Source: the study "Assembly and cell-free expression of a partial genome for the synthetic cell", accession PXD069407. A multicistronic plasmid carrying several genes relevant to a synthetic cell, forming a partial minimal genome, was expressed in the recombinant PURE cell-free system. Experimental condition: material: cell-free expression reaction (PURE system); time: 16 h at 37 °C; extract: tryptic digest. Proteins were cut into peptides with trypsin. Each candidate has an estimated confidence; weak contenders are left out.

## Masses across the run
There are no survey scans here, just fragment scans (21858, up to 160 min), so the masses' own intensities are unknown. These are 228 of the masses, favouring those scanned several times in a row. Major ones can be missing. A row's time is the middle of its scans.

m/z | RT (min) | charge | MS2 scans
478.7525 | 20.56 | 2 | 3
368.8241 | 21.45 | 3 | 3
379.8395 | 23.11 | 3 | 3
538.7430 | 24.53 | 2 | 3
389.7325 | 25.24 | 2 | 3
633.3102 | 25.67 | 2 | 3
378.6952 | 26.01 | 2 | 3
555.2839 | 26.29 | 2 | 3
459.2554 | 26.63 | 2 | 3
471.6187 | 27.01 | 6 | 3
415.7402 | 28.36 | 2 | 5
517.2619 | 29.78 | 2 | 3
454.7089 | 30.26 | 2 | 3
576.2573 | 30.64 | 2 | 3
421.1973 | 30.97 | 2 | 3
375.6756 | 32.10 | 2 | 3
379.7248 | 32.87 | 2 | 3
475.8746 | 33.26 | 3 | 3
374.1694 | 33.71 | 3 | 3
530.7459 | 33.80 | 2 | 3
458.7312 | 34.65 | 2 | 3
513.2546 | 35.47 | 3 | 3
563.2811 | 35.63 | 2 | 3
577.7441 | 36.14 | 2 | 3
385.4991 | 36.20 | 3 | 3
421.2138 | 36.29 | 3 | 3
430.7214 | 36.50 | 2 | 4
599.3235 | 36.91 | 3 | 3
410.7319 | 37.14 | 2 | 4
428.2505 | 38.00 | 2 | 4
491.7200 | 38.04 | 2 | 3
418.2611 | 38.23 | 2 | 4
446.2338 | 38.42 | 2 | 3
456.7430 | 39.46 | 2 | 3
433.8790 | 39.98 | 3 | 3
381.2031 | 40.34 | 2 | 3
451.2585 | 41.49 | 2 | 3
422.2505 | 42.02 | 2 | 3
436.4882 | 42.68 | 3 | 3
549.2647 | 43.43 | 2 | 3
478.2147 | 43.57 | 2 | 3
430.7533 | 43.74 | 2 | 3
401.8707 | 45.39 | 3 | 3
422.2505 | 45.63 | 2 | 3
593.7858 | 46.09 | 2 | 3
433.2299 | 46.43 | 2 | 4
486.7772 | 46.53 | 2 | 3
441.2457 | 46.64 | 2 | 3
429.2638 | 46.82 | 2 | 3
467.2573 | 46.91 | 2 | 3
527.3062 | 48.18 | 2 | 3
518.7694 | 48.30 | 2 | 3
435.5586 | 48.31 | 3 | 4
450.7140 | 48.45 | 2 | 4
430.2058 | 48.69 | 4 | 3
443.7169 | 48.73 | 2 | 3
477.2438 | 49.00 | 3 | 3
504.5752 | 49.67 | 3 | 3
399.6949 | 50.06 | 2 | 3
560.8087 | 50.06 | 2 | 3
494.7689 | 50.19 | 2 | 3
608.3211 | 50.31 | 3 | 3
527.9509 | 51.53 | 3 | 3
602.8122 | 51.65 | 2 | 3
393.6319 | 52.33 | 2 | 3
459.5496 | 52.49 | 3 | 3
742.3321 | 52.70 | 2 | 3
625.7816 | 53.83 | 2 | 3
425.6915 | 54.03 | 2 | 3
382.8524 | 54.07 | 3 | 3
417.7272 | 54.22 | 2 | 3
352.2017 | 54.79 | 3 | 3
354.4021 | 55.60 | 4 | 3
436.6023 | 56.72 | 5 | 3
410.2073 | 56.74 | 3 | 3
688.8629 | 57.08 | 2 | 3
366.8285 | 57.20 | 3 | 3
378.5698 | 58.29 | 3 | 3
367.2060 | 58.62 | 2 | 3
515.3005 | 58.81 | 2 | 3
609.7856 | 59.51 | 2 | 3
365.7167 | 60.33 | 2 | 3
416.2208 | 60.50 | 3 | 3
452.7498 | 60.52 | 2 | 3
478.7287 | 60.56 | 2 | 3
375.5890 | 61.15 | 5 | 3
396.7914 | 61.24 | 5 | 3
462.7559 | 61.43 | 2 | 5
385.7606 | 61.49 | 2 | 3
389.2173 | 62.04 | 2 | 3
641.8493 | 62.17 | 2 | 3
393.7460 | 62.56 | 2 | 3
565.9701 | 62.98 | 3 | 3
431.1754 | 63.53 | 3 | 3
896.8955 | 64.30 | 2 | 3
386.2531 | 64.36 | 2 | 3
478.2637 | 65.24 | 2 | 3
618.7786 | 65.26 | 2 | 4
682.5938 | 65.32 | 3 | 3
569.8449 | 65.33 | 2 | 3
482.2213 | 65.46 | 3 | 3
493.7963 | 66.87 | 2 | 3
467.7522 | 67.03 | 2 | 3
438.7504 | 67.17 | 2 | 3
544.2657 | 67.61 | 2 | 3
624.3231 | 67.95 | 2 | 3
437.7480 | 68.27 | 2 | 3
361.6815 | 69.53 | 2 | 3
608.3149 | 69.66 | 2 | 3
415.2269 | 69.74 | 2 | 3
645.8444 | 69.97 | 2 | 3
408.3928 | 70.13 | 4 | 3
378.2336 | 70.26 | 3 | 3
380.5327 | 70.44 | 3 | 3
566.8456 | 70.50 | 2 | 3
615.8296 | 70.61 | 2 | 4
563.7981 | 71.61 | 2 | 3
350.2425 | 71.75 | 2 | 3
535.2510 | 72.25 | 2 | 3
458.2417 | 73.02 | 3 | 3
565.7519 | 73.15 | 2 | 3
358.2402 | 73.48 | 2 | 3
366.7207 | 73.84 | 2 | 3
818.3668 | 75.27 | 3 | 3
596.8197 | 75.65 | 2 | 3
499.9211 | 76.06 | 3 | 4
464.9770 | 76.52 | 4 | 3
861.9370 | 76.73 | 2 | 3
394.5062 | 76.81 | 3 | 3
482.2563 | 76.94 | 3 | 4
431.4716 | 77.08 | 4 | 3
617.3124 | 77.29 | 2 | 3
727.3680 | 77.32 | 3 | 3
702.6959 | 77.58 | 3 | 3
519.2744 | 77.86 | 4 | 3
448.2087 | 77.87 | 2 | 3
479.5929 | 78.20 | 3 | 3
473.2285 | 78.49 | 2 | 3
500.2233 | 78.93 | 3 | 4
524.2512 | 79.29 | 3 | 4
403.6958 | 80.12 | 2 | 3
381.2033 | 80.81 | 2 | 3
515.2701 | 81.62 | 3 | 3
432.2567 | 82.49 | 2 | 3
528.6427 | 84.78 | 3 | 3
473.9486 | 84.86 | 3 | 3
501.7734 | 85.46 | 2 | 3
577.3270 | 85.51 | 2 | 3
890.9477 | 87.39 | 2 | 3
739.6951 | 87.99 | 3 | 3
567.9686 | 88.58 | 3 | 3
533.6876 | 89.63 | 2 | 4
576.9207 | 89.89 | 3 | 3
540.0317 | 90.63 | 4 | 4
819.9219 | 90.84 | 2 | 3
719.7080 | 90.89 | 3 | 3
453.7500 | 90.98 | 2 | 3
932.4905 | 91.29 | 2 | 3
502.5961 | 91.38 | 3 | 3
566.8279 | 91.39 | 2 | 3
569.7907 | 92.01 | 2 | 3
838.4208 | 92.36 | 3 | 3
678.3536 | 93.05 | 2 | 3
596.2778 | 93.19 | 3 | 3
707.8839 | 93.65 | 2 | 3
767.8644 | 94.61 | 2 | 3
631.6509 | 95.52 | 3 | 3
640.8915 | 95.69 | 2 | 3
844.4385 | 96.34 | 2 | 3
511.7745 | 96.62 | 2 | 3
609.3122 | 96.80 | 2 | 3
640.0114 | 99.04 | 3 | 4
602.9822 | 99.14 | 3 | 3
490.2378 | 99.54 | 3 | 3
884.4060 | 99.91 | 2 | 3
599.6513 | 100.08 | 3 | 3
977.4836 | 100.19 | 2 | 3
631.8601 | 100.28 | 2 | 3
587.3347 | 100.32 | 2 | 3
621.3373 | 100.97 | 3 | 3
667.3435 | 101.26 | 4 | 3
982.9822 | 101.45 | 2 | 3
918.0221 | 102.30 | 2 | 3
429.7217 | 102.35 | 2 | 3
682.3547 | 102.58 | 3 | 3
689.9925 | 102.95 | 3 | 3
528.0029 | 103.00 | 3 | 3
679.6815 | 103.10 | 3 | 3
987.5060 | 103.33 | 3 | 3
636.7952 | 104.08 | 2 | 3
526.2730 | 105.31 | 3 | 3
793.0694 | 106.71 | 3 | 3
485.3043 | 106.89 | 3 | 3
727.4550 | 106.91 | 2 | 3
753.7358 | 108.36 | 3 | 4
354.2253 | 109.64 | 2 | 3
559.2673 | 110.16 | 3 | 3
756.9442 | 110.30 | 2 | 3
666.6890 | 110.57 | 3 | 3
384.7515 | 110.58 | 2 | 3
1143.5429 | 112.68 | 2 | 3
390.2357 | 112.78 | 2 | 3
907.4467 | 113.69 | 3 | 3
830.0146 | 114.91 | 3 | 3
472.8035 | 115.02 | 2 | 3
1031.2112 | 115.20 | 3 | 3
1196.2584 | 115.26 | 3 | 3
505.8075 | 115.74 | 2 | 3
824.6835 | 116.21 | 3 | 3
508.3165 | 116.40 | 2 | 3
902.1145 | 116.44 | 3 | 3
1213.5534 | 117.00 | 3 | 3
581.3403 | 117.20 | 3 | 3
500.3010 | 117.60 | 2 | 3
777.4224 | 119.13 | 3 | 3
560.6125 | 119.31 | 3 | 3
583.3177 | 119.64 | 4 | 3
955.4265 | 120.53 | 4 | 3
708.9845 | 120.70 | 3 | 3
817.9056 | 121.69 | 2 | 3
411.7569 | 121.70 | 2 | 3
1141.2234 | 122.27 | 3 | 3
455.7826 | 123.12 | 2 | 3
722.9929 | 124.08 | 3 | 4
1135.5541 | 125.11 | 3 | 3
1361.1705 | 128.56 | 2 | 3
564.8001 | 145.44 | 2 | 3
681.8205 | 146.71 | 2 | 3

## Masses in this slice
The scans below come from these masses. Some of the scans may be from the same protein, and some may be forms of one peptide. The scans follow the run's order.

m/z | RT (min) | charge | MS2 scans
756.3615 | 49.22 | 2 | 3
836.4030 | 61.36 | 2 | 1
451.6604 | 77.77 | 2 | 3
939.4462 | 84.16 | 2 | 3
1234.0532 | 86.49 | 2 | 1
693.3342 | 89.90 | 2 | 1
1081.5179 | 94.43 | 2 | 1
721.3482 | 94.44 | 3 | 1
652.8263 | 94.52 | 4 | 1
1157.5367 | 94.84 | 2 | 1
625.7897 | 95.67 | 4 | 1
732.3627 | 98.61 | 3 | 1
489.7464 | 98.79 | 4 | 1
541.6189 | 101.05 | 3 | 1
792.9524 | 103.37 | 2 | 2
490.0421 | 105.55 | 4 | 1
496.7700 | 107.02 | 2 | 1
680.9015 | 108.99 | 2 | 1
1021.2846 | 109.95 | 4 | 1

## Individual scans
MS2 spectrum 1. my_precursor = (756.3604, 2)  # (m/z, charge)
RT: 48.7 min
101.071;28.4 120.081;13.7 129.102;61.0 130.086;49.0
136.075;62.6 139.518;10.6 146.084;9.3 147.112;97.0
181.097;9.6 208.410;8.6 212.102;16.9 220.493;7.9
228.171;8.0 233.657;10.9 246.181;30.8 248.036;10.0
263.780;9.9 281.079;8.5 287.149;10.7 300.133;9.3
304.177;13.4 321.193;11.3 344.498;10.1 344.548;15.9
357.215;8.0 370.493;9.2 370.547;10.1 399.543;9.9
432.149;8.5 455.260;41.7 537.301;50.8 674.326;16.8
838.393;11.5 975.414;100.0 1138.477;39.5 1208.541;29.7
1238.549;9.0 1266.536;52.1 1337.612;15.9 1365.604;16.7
Explained peaks: y1 = 147.112 | y2 = 246.181 | y4 = 537.301 | y7 = 838.393 | y11 = 1208.541 | b2 = 304.177 | b6 = 674.326 | b9 = 975.414 | b10 = 1138.477 | b11 = 1266.536 | b12 = 1365.604 | y1-H2O = 129.102 | y1-NH3 = 130.086 | y2-H2O = 228.171 | y3-NH3 = 357.215 | b2-NH3 = 287.149 | a11 = 1238.549 | a12 = 1337.612 | imm. Q = 101.071 | imm. F = 120.081 | imm. Y = 136.075
Possible identities:
#1 FRPGTDEGDYQVK - confident, 99%

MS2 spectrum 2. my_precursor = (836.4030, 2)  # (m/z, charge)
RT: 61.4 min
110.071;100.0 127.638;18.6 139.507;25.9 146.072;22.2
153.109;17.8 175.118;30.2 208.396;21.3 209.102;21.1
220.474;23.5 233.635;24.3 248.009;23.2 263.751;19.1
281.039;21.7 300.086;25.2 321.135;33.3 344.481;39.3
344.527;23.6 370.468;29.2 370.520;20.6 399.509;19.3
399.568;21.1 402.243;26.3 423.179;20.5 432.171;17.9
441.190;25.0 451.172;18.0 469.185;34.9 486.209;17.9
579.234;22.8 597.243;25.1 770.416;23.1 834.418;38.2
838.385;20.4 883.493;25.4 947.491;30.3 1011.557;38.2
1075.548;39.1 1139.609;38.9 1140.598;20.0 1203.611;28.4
Explained peaks: y1 = 175.118 | y3 = 402.243 | y7 = 834.418 | y8 = 947.491 | y9 = 1075.548 | y10 = 1203.611 | b4 = 469.185 | b5 = 597.243 | b7 = 838.385 | y7-CH4SO = 770.416 | y8-CH4SO = 883.493 | y9-CH4SO = 1011.557 | y10-CH4SO = 1139.609 | b4-H2O = 451.172 | b5-H2O = 579.234 | a4 = 441.190 | imm. H = 110.071
Possible identities:
#1 EMAHQQIGM(ox)EVLNR - probable, 90%

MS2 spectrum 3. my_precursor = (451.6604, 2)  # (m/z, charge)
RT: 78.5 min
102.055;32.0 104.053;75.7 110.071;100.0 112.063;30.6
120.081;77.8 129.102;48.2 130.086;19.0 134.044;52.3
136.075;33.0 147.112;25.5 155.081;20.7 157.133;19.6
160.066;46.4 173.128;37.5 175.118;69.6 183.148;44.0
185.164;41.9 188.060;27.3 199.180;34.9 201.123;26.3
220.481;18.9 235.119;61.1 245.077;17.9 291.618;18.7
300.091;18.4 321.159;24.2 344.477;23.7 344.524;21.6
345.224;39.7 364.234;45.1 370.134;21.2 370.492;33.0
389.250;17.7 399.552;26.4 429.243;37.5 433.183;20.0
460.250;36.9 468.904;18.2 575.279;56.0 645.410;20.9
Explained peaks: nothing assigned
Possible identities: not identified

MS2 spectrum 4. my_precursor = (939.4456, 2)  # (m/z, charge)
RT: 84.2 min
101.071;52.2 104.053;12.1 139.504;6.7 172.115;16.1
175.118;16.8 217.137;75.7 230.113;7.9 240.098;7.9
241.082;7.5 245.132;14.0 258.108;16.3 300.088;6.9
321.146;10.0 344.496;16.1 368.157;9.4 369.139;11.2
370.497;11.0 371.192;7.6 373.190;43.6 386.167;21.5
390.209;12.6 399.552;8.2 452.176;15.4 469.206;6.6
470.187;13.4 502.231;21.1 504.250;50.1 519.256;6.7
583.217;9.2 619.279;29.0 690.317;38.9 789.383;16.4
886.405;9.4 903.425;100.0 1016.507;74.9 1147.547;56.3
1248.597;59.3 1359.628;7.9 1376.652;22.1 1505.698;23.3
Explained peaks: y1 = 175.118 | y4 = 390.209 | y5 = 504.250 | y6 = 619.279 | y7 = 690.317 | y8 = 789.383 | y9 = 903.425 | y10 = 1016.507 | y11 = 1147.547 | y12 = 1248.597 | y13 = 1376.652 | y14 = 1505.698 | b2 = 245.132 | b3 = 373.190 | b4 = 502.231 | y9-NH3 = 886.405 | y13-NH3 = 1359.628 | a2 = 217.137 | internal QT = 230.113 | internal QE-H2O = 240.098 | internal QE = 258.108 | internal QEQ-H2O = 368.157 | internal IQE = 371.192 | internal QEQ = 386.167 | imm. Q = 101.071 | imm. M = 104.053
Possible identities:
#1 MIQEQTMLNVADNSGAR - confident, 99%

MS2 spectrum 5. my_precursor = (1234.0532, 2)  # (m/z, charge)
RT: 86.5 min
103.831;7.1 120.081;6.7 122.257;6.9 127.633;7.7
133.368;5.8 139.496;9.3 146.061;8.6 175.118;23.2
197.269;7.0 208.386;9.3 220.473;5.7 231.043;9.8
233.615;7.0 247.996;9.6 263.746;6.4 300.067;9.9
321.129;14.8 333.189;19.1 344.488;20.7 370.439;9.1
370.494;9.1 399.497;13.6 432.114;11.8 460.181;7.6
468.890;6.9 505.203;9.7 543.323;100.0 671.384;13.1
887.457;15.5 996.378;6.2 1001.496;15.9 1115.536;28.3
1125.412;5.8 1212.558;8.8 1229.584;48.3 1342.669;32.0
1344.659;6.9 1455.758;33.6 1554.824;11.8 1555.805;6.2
Explained peaks: y1 = 175.118 | y3 = 333.189 | y5 = 543.323 | y6 = 671.384 | y8 = 887.457 | y9 = 1001.496 | y10 = 1115.536 | y11 = 1229.584 | y12 = 1342.669 | y13 = 1455.758 | y14 = 1554.824 | b5 = 505.203 | b8 = 1125.412 | y11-NH3 = 1212.558 | imm. F = 120.081
Possible identities:
#1 FDGNAC(gsh)VLLNNNSEQPIGTR - probable, 90%

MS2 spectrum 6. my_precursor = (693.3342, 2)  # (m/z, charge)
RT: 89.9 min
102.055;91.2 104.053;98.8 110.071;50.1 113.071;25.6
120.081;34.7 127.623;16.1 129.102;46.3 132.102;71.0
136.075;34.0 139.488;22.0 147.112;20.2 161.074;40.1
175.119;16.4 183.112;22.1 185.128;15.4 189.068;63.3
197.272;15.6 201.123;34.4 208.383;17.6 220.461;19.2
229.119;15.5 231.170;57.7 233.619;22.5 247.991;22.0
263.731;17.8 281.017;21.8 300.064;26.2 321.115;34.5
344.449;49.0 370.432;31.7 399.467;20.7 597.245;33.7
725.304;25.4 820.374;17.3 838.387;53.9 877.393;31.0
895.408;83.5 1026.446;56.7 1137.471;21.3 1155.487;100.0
Explained peaks: y1 = 132.102 | y2 = 231.170 | b5 = 597.245 | b6 = 725.304 | b7 = 838.387 | b8 = 895.408 | b9 = 1026.446 | b10 = 1155.487 | b7-H2O = 820.374 | b8-H2O = 877.393 | b10-H2O = 1137.471 | a1 = 102.055 | internal GM-CO = 161.074 | internal GM = 189.068 | internal EV-CO = 201.123 | internal EV = 229.119 | imm. M = 104.053 | imm. H = 110.071
Possible identities:
#1 EMAHQQIGMEVL - confident, 99%

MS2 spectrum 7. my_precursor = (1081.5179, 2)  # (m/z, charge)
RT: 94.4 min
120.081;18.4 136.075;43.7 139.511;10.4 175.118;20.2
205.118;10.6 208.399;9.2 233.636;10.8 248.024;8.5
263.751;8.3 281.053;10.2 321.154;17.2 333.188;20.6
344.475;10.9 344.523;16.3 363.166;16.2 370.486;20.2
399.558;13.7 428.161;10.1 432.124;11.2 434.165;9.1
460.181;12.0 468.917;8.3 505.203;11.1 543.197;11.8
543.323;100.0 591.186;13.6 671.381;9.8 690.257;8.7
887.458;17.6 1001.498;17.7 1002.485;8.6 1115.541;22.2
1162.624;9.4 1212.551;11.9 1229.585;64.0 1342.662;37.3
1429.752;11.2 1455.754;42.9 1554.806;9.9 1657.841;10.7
Against scan 5, the neutral mass is about 305.07 Da lighter. Shared peaks include scan 5's y6, y8, y9, y10, y11, y12, y13 and y14.
Explained peaks: y1 = 175.118 | y3 = 333.188 | y5 = 543.323 | y6 = 671.381 | y8 = 887.458 | y9 = 1001.498 | y10 = 1115.541 | y11 = 1229.585 | y12 = 1342.662 | y13 = 1455.754 | y14 = 1554.806 | y15 = 1657.841 | b4 = 434.165 | b5 = 505.203 | y11-NH3 = 1212.551 | b6-NH3 = 591.186 | b7-NH3 = 690.257 | imm. F = 120.081
Possible identities:
#1 FDGNACVLLNNNSEQPIGTR - confident, 99%

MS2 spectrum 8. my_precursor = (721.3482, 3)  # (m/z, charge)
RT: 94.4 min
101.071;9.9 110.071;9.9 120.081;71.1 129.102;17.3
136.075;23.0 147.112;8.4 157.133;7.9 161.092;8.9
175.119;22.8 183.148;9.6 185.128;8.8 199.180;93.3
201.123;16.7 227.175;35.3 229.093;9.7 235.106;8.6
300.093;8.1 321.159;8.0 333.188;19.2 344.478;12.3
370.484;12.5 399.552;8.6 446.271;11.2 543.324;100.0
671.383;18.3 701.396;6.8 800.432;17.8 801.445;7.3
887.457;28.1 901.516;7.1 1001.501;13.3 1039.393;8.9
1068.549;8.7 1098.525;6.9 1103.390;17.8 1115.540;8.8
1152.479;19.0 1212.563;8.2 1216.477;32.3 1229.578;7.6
Same neutral mass as scan 7, at another charge and at about the same time. Recurring here: scan 7's y1, y3, y5, y6, y8, y9, y10 and y11.
Explained peaks: y1 = 175.119 | y3 = 333.188 | y4 = 446.271 | y5 = 543.324 | y6 = 671.383 | y7 = 800.432 | y8 = 887.457 | y9 = 1001.501 | y10 = 1115.540 | y11 = 1229.578 | y10-NH3 = 1098.525 | y11-NH3 = 1212.563 | a2 = 235.106 | internal LL-CO = 199.180 | internal LL = 227.175 | internal NN = 229.093 | imm. Q = 101.071 | imm. F = 120.081
Possible identities:
#1 FDGNACVLLNNNSEQPIGTR - confident, 99%

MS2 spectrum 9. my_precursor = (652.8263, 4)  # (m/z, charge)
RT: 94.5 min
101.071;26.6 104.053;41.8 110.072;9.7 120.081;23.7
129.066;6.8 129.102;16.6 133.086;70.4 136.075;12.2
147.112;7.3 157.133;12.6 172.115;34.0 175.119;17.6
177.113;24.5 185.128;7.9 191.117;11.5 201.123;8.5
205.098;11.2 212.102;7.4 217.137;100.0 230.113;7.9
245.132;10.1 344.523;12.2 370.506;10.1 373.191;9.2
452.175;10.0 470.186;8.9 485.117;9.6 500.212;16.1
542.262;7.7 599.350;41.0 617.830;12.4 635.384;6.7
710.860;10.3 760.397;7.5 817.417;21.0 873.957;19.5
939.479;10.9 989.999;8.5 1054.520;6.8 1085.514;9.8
Explained peaks: y1 = 147.112 | y11^2+ = 617.830 | y13^2+ = 710.860 | y14^2+ = 760.397 | y15^2+ = 817.417 | y16^2+ = 873.957 | y17^2+ = 939.479 | y18^2+ = 989.999 | b2 = 245.132 | b3 = 373.191 | y1-H2O = 129.102 | a2 = 217.137 | imm. Q = 101.071 | imm. M = 104.053
Possible identities:
#1 MIQEQTMLNVADNSGARRVMCIK - probable, 90%

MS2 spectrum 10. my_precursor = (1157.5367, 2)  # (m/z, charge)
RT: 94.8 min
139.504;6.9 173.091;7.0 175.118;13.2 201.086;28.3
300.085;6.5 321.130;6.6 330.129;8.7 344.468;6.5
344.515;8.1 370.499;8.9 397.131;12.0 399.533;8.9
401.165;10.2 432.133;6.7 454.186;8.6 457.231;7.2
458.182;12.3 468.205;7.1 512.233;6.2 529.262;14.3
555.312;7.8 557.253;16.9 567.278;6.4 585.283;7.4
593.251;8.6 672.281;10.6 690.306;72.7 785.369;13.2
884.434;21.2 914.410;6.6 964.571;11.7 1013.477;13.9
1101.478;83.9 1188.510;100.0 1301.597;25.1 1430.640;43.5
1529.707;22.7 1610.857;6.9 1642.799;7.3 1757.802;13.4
Explained peaks: y1 = 175.118 | y2 = 397.131 | y4 = 593.251 | y5 = 690.306 | y9 = 1101.478 | y10 = 1188.510 | y11 = 1301.597 | y12 = 1430.640 | y13 = 1529.707 | y14 = 1642.799 | y15 = 1757.802 | b2 = 201.086 | b3 = 330.129 | b4 = 401.165 | b5 = 458.182 | b6 = 557.253 | b7 = 672.281 | b8 = 785.369 | b9 = 884.434 | b10 = 1013.477 | a2 = 173.091 | a6 = 529.262 | internal DLVE = 457.231
Possible identities:
#1 AEEAGVDLVEISPNAEPPVC(cys)R - probable, 90%

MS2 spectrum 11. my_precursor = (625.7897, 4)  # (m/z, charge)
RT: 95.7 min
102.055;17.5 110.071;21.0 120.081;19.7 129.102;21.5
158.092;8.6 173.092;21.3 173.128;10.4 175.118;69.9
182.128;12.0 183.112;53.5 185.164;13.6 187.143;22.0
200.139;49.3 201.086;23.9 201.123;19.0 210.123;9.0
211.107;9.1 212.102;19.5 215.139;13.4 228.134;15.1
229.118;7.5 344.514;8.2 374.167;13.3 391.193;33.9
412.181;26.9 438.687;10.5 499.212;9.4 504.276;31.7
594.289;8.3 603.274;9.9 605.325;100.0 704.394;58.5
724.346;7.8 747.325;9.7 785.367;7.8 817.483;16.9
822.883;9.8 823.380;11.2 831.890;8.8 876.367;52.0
Explained peaks: y1 = 175.118 | y5 = 876.367 | y5^2+ = 438.687 | b2 = 201.086 | b8 = 785.367 | y1-NH3 = 158.092 | a2 = 173.092 | internal AGV = 228.134 | internal PNAE = 412.181 | imm. E = 102.055
Possible identities:
#1 AEEAGVDLVEISPNAEPPVC(gsh)R - unlikely, 35%

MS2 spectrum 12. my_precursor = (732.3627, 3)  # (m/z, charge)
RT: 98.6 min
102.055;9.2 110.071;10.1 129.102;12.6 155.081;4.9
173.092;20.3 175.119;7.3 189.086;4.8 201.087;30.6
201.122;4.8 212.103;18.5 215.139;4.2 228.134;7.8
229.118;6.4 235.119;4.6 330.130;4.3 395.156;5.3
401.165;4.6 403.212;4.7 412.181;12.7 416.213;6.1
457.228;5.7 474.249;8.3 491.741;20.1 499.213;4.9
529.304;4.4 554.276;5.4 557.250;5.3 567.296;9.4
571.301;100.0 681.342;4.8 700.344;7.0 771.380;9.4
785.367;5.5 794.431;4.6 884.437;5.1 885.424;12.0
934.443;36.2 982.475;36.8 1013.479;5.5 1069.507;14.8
Compared with scan 10, the neutral mass is about 118.99 Da lighter. Shared peaks include that scan's b2, b3, b4, b8, b9, b10 and y1. Shifted by that mass: that scan's y4 to 474.249, y5 to 571.301, y9 to 982.475, y10 to 1069.507.
Explained peaks: y1 = 175.119 | y4 = 474.249 | y5 = 571.301 | y6 = 700.344 | y7 = 771.380 | y8 = 885.424 | y9 = 982.475 | y9^2+ = 491.741 | y10 = 1069.507 | b2 = 201.087 | b3 = 330.130 | b4 = 401.165 | b8 = 785.367 | b9 = 884.437 | b10 = 1013.479 | y4-NH3^2+ = 229.118 | y5-NH3 = 554.276 | a2 = 173.092 | internal IS = 201.122 | internal PN = 212.103 | internal AGV = 228.134 | internal PNAE = 412.181 | internal DLVE = 457.228 | imm. E = 102.055
Possible identities:
#1 AEEAGVDLVEISPNAEPPVCR - confident, 99%

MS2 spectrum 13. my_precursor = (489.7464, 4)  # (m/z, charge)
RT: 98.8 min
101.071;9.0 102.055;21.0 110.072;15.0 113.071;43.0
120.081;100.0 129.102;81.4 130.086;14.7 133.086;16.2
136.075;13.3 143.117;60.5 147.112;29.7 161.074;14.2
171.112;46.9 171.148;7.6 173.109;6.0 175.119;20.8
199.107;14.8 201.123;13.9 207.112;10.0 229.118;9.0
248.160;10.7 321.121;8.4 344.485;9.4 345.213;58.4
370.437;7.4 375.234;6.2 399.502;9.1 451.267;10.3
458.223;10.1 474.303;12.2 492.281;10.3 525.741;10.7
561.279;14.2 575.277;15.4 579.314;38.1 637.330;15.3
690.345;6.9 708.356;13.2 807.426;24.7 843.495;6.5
Explained peaks: y1 = 147.112 | y2 = 248.160 | y3 = 345.213 | y3^2+ = 173.109 | y4 = 492.281 | y5 = 579.314 | y6 = 708.356 | y7 = 807.426 | b4 = 458.223 | b9^2+ = 525.741 | b10^2+ = 575.277 | y1-H2O = 129.102 | y1-NH3 = 130.086 | y6-H2O = 690.345 | internal AV-CO = 143.117 | internal AV = 171.112 | internal PT = 199.107 | internal DL-CO = 201.123 | internal DL = 229.118 | imm. Q = 101.071 | imm. E = 102.055 | imm. F = 120.081
Possible identities:
#1 VKDDLQELAVVESFPTK, carrying a calcium ion in place of two protons (+37.947 Da) at an undetermined site - probable, 90%

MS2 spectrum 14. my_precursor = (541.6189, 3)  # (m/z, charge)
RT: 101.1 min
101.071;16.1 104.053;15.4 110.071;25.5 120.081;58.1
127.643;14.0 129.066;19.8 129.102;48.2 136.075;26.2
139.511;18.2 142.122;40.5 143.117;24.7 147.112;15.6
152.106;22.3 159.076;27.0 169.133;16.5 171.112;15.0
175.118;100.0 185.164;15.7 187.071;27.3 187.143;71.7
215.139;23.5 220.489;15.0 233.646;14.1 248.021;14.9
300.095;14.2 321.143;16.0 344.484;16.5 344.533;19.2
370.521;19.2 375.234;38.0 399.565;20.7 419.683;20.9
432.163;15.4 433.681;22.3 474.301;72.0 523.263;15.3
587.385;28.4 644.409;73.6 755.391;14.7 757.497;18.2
Explained peaks: y1 = 175.118 | y3 = 375.234 | y4 = 474.301 | y5 = 587.385 | y6 = 644.409 | y7 = 757.497 | y14^2+ = 755.391 | b2 = 215.139 | a2 = 187.143 | imm. Q = 101.071
Possible identities:
#1 LTGLEGEQLGIVSLR and a calcium ion in place of two protons (+37.947 Da), position not fixed by the fragments - probable, 90%

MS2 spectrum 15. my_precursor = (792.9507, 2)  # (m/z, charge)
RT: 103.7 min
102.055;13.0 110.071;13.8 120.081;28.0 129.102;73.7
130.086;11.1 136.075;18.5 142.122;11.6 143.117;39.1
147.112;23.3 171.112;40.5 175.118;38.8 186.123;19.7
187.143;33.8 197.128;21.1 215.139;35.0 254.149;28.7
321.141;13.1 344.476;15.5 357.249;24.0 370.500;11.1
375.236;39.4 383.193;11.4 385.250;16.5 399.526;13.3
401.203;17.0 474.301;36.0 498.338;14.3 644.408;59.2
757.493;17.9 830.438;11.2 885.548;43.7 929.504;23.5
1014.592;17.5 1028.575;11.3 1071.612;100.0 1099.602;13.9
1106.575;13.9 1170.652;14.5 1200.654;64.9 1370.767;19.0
Relative to scan 14, this peptide measures about 37.95 Da lighter. The peaks in common include scan 14's b2, y1, y3, y4, y6 and y7.
Explained peaks: y1 = 175.118 | y3 = 375.236 | y4 = 474.301 | y6 = 644.408 | y7 = 757.493 | y8 = 885.548 | y9 = 1014.592 | y10 = 1071.612 | y11 = 1200.654 | y13 = 1370.767 | b2 = 215.139 | b4 = 385.250 | b2-H2O = 197.128 | b3-H2O = 254.149 | a2 = 187.143 | a4 = 357.249 | internal GL-CO = 143.117 | internal GL = 171.112 | internal TGLE = 401.203 | imm. E = 102.055
Possible identities:
#1 LTGLEGEQLGIVSLR - confident, 99%

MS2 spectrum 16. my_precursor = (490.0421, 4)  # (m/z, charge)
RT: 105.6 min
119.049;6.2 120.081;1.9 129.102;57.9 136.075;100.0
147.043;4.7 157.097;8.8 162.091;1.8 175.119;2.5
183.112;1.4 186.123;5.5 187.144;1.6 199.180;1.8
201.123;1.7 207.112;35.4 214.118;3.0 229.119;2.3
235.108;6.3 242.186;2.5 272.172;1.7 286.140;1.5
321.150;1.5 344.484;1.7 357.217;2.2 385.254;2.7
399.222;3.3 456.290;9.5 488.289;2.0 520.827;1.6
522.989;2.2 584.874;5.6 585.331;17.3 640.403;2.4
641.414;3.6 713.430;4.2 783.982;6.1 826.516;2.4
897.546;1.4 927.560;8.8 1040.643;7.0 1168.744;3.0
Explained peaks: y1 = 175.119 | y2 = 272.172 | y3 = 385.254 | y4 = 456.290 | y5 = 585.331 | y6 = 713.430 | y6^2+ = 357.217 | y7 = 826.516 | y8 = 927.560 | y9 = 1040.643 | y9^2+ = 520.827 | y10 = 1168.744 | y10^2+ = 584.874 | y11^2+ = 641.414 | y14^2+ = 783.982 | y14^3+ = 522.989 | y17^2+ = 897.546 | b2 = 235.108 | a2 = 207.112 | internal GV-CO = 129.102 | internal GV = 157.097 | internal DI-CO = 201.123 | internal GVG = 214.118 | internal DI = 229.119 | internal IK = 242.186 | internal GDI = 286.140 | internal GDII = 399.222 | imm. Y = 136.075
Possible identities:
#1 YAGVGDIIKITIKEAIPR - confident, 99%

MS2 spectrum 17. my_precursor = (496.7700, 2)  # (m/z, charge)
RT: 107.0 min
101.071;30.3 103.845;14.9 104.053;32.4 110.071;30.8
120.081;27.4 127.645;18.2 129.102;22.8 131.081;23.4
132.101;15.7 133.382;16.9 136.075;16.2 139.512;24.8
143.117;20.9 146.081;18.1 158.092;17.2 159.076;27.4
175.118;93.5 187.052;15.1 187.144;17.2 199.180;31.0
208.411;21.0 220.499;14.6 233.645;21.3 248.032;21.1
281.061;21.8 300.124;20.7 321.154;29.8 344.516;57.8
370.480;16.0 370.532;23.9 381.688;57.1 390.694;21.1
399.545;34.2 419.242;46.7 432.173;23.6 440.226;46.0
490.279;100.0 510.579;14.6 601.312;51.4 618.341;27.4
Explained peaks: y1 = 132.101 | a2 = 199.180
Possible identities:
#1 IISLAPEVL and a calcium ion in place of two protons (+37.947 Da), position not fixed by the fragments - unlikely, 25%

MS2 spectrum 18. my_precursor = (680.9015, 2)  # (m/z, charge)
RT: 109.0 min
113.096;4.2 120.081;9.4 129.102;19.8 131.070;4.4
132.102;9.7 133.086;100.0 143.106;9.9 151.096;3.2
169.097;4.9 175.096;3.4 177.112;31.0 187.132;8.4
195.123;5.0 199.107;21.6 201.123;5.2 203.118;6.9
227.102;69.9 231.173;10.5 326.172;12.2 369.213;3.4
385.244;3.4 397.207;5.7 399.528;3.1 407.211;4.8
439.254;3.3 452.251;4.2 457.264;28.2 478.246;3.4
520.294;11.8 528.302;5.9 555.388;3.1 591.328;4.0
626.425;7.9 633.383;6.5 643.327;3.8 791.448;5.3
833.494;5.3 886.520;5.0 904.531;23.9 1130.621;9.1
Explained peaks: y1 = 132.102 | y2 = 231.173 | y4 = 457.264 | y5 = 528.302 | b3 = 407.211 | b4 = 520.294 | b5 = 633.383 | b7 = 833.494 | b8 = 904.531 | b10 = 1130.621 | y4-H2O = 439.254 | b8-H2O = 886.520 | internal PEV = 326.172 | internal SLAP = 369.213 | internal ISLA = 385.244 | internal APEV = 397.207 | imm. F = 120.081
Possible identities:
#1 FMKIISLAPEVL - confident, 99%

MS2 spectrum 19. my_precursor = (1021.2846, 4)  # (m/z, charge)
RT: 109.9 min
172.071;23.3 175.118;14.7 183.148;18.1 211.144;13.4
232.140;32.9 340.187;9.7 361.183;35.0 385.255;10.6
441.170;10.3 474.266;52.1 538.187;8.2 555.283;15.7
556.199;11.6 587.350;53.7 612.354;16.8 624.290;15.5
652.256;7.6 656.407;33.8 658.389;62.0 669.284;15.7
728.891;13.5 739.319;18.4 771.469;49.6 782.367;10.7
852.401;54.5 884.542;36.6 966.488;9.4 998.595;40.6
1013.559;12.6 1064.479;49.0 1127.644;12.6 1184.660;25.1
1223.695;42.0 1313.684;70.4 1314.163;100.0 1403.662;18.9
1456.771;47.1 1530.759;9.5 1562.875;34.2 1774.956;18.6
Explained peaks: nothing assigned
Possible identities: not identified

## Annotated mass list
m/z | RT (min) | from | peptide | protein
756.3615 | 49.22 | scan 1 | FRPGTDEGDYQVK | infC
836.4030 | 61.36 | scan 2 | EMAHQQIGM(ox)EVLNR | infC
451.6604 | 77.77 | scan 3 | unknown | -
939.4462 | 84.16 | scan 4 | MIQEQTMLNVADNSGAR | rplN
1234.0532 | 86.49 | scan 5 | FDGNAC(gsh)VLLNNNSEQPIGTR | rplN
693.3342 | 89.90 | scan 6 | EMAHQQIGMEVL | infC
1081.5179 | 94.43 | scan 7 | FDGNACVLLNNNSEQPIGTR | rplN
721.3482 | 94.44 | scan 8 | FDGNACVLLNNNSEQPIGTR | rplN
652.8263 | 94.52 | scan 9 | MIQEQTMLNVADNSGARRVMCIK | rplN
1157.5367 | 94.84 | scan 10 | AEEAGVDLVEISPNAEPPVC(cys)R | infC
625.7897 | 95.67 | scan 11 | AEEAGVDLVEISPNAEPPVC(gsh)R (only a guess) | infC, if the peptide is right
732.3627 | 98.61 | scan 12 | AEEAGVDLVEISPNAEPPVCR | infC
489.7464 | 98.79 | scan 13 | VKDDLQELAVVESFPTK plus a calcium ion in place of two protons (+37.947 Da), site not determined | infC
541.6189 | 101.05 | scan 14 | LTGLEGEQLGIVSLR and a calcium ion in place of two protons (+37.947 Da), position not fixed by the fragments | infC
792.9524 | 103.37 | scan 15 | LTGLEGEQLGIVSLR | infC
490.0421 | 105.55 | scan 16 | YAGVGDIIKITIKEAIPR | rplN
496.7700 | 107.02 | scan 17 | IISLAPEVL, carrying a calcium ion in place of two protons (+37.947 Da) at an undetermined site (only a guess) | rplN, if the peptide is right
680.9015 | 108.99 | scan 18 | FMKIISLAPEVL | rplN
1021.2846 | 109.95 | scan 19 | unknown | -

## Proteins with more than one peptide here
- Scans 1, 2, 6, 10, 12, 13, 14 and 15: 6 peptides of Translation initiation factor IF-3 (infC, P0A709, Escherichia coli). These scans cover residues 26-40, 46-66, 98-110 and 134-164 of its 180 residues. Scan 11 may belong here too.
- Scans 4, 5, 7, 8, 9, 16 and 18: 5 peptides of Large ribosomal subunit protein uL14 (rplN, P0ADY5, Escherichia coli). These scans cover residues 1-23, 32-49, 79-98 and 112-123 of its 123 residues. Scan 17 may belong here too.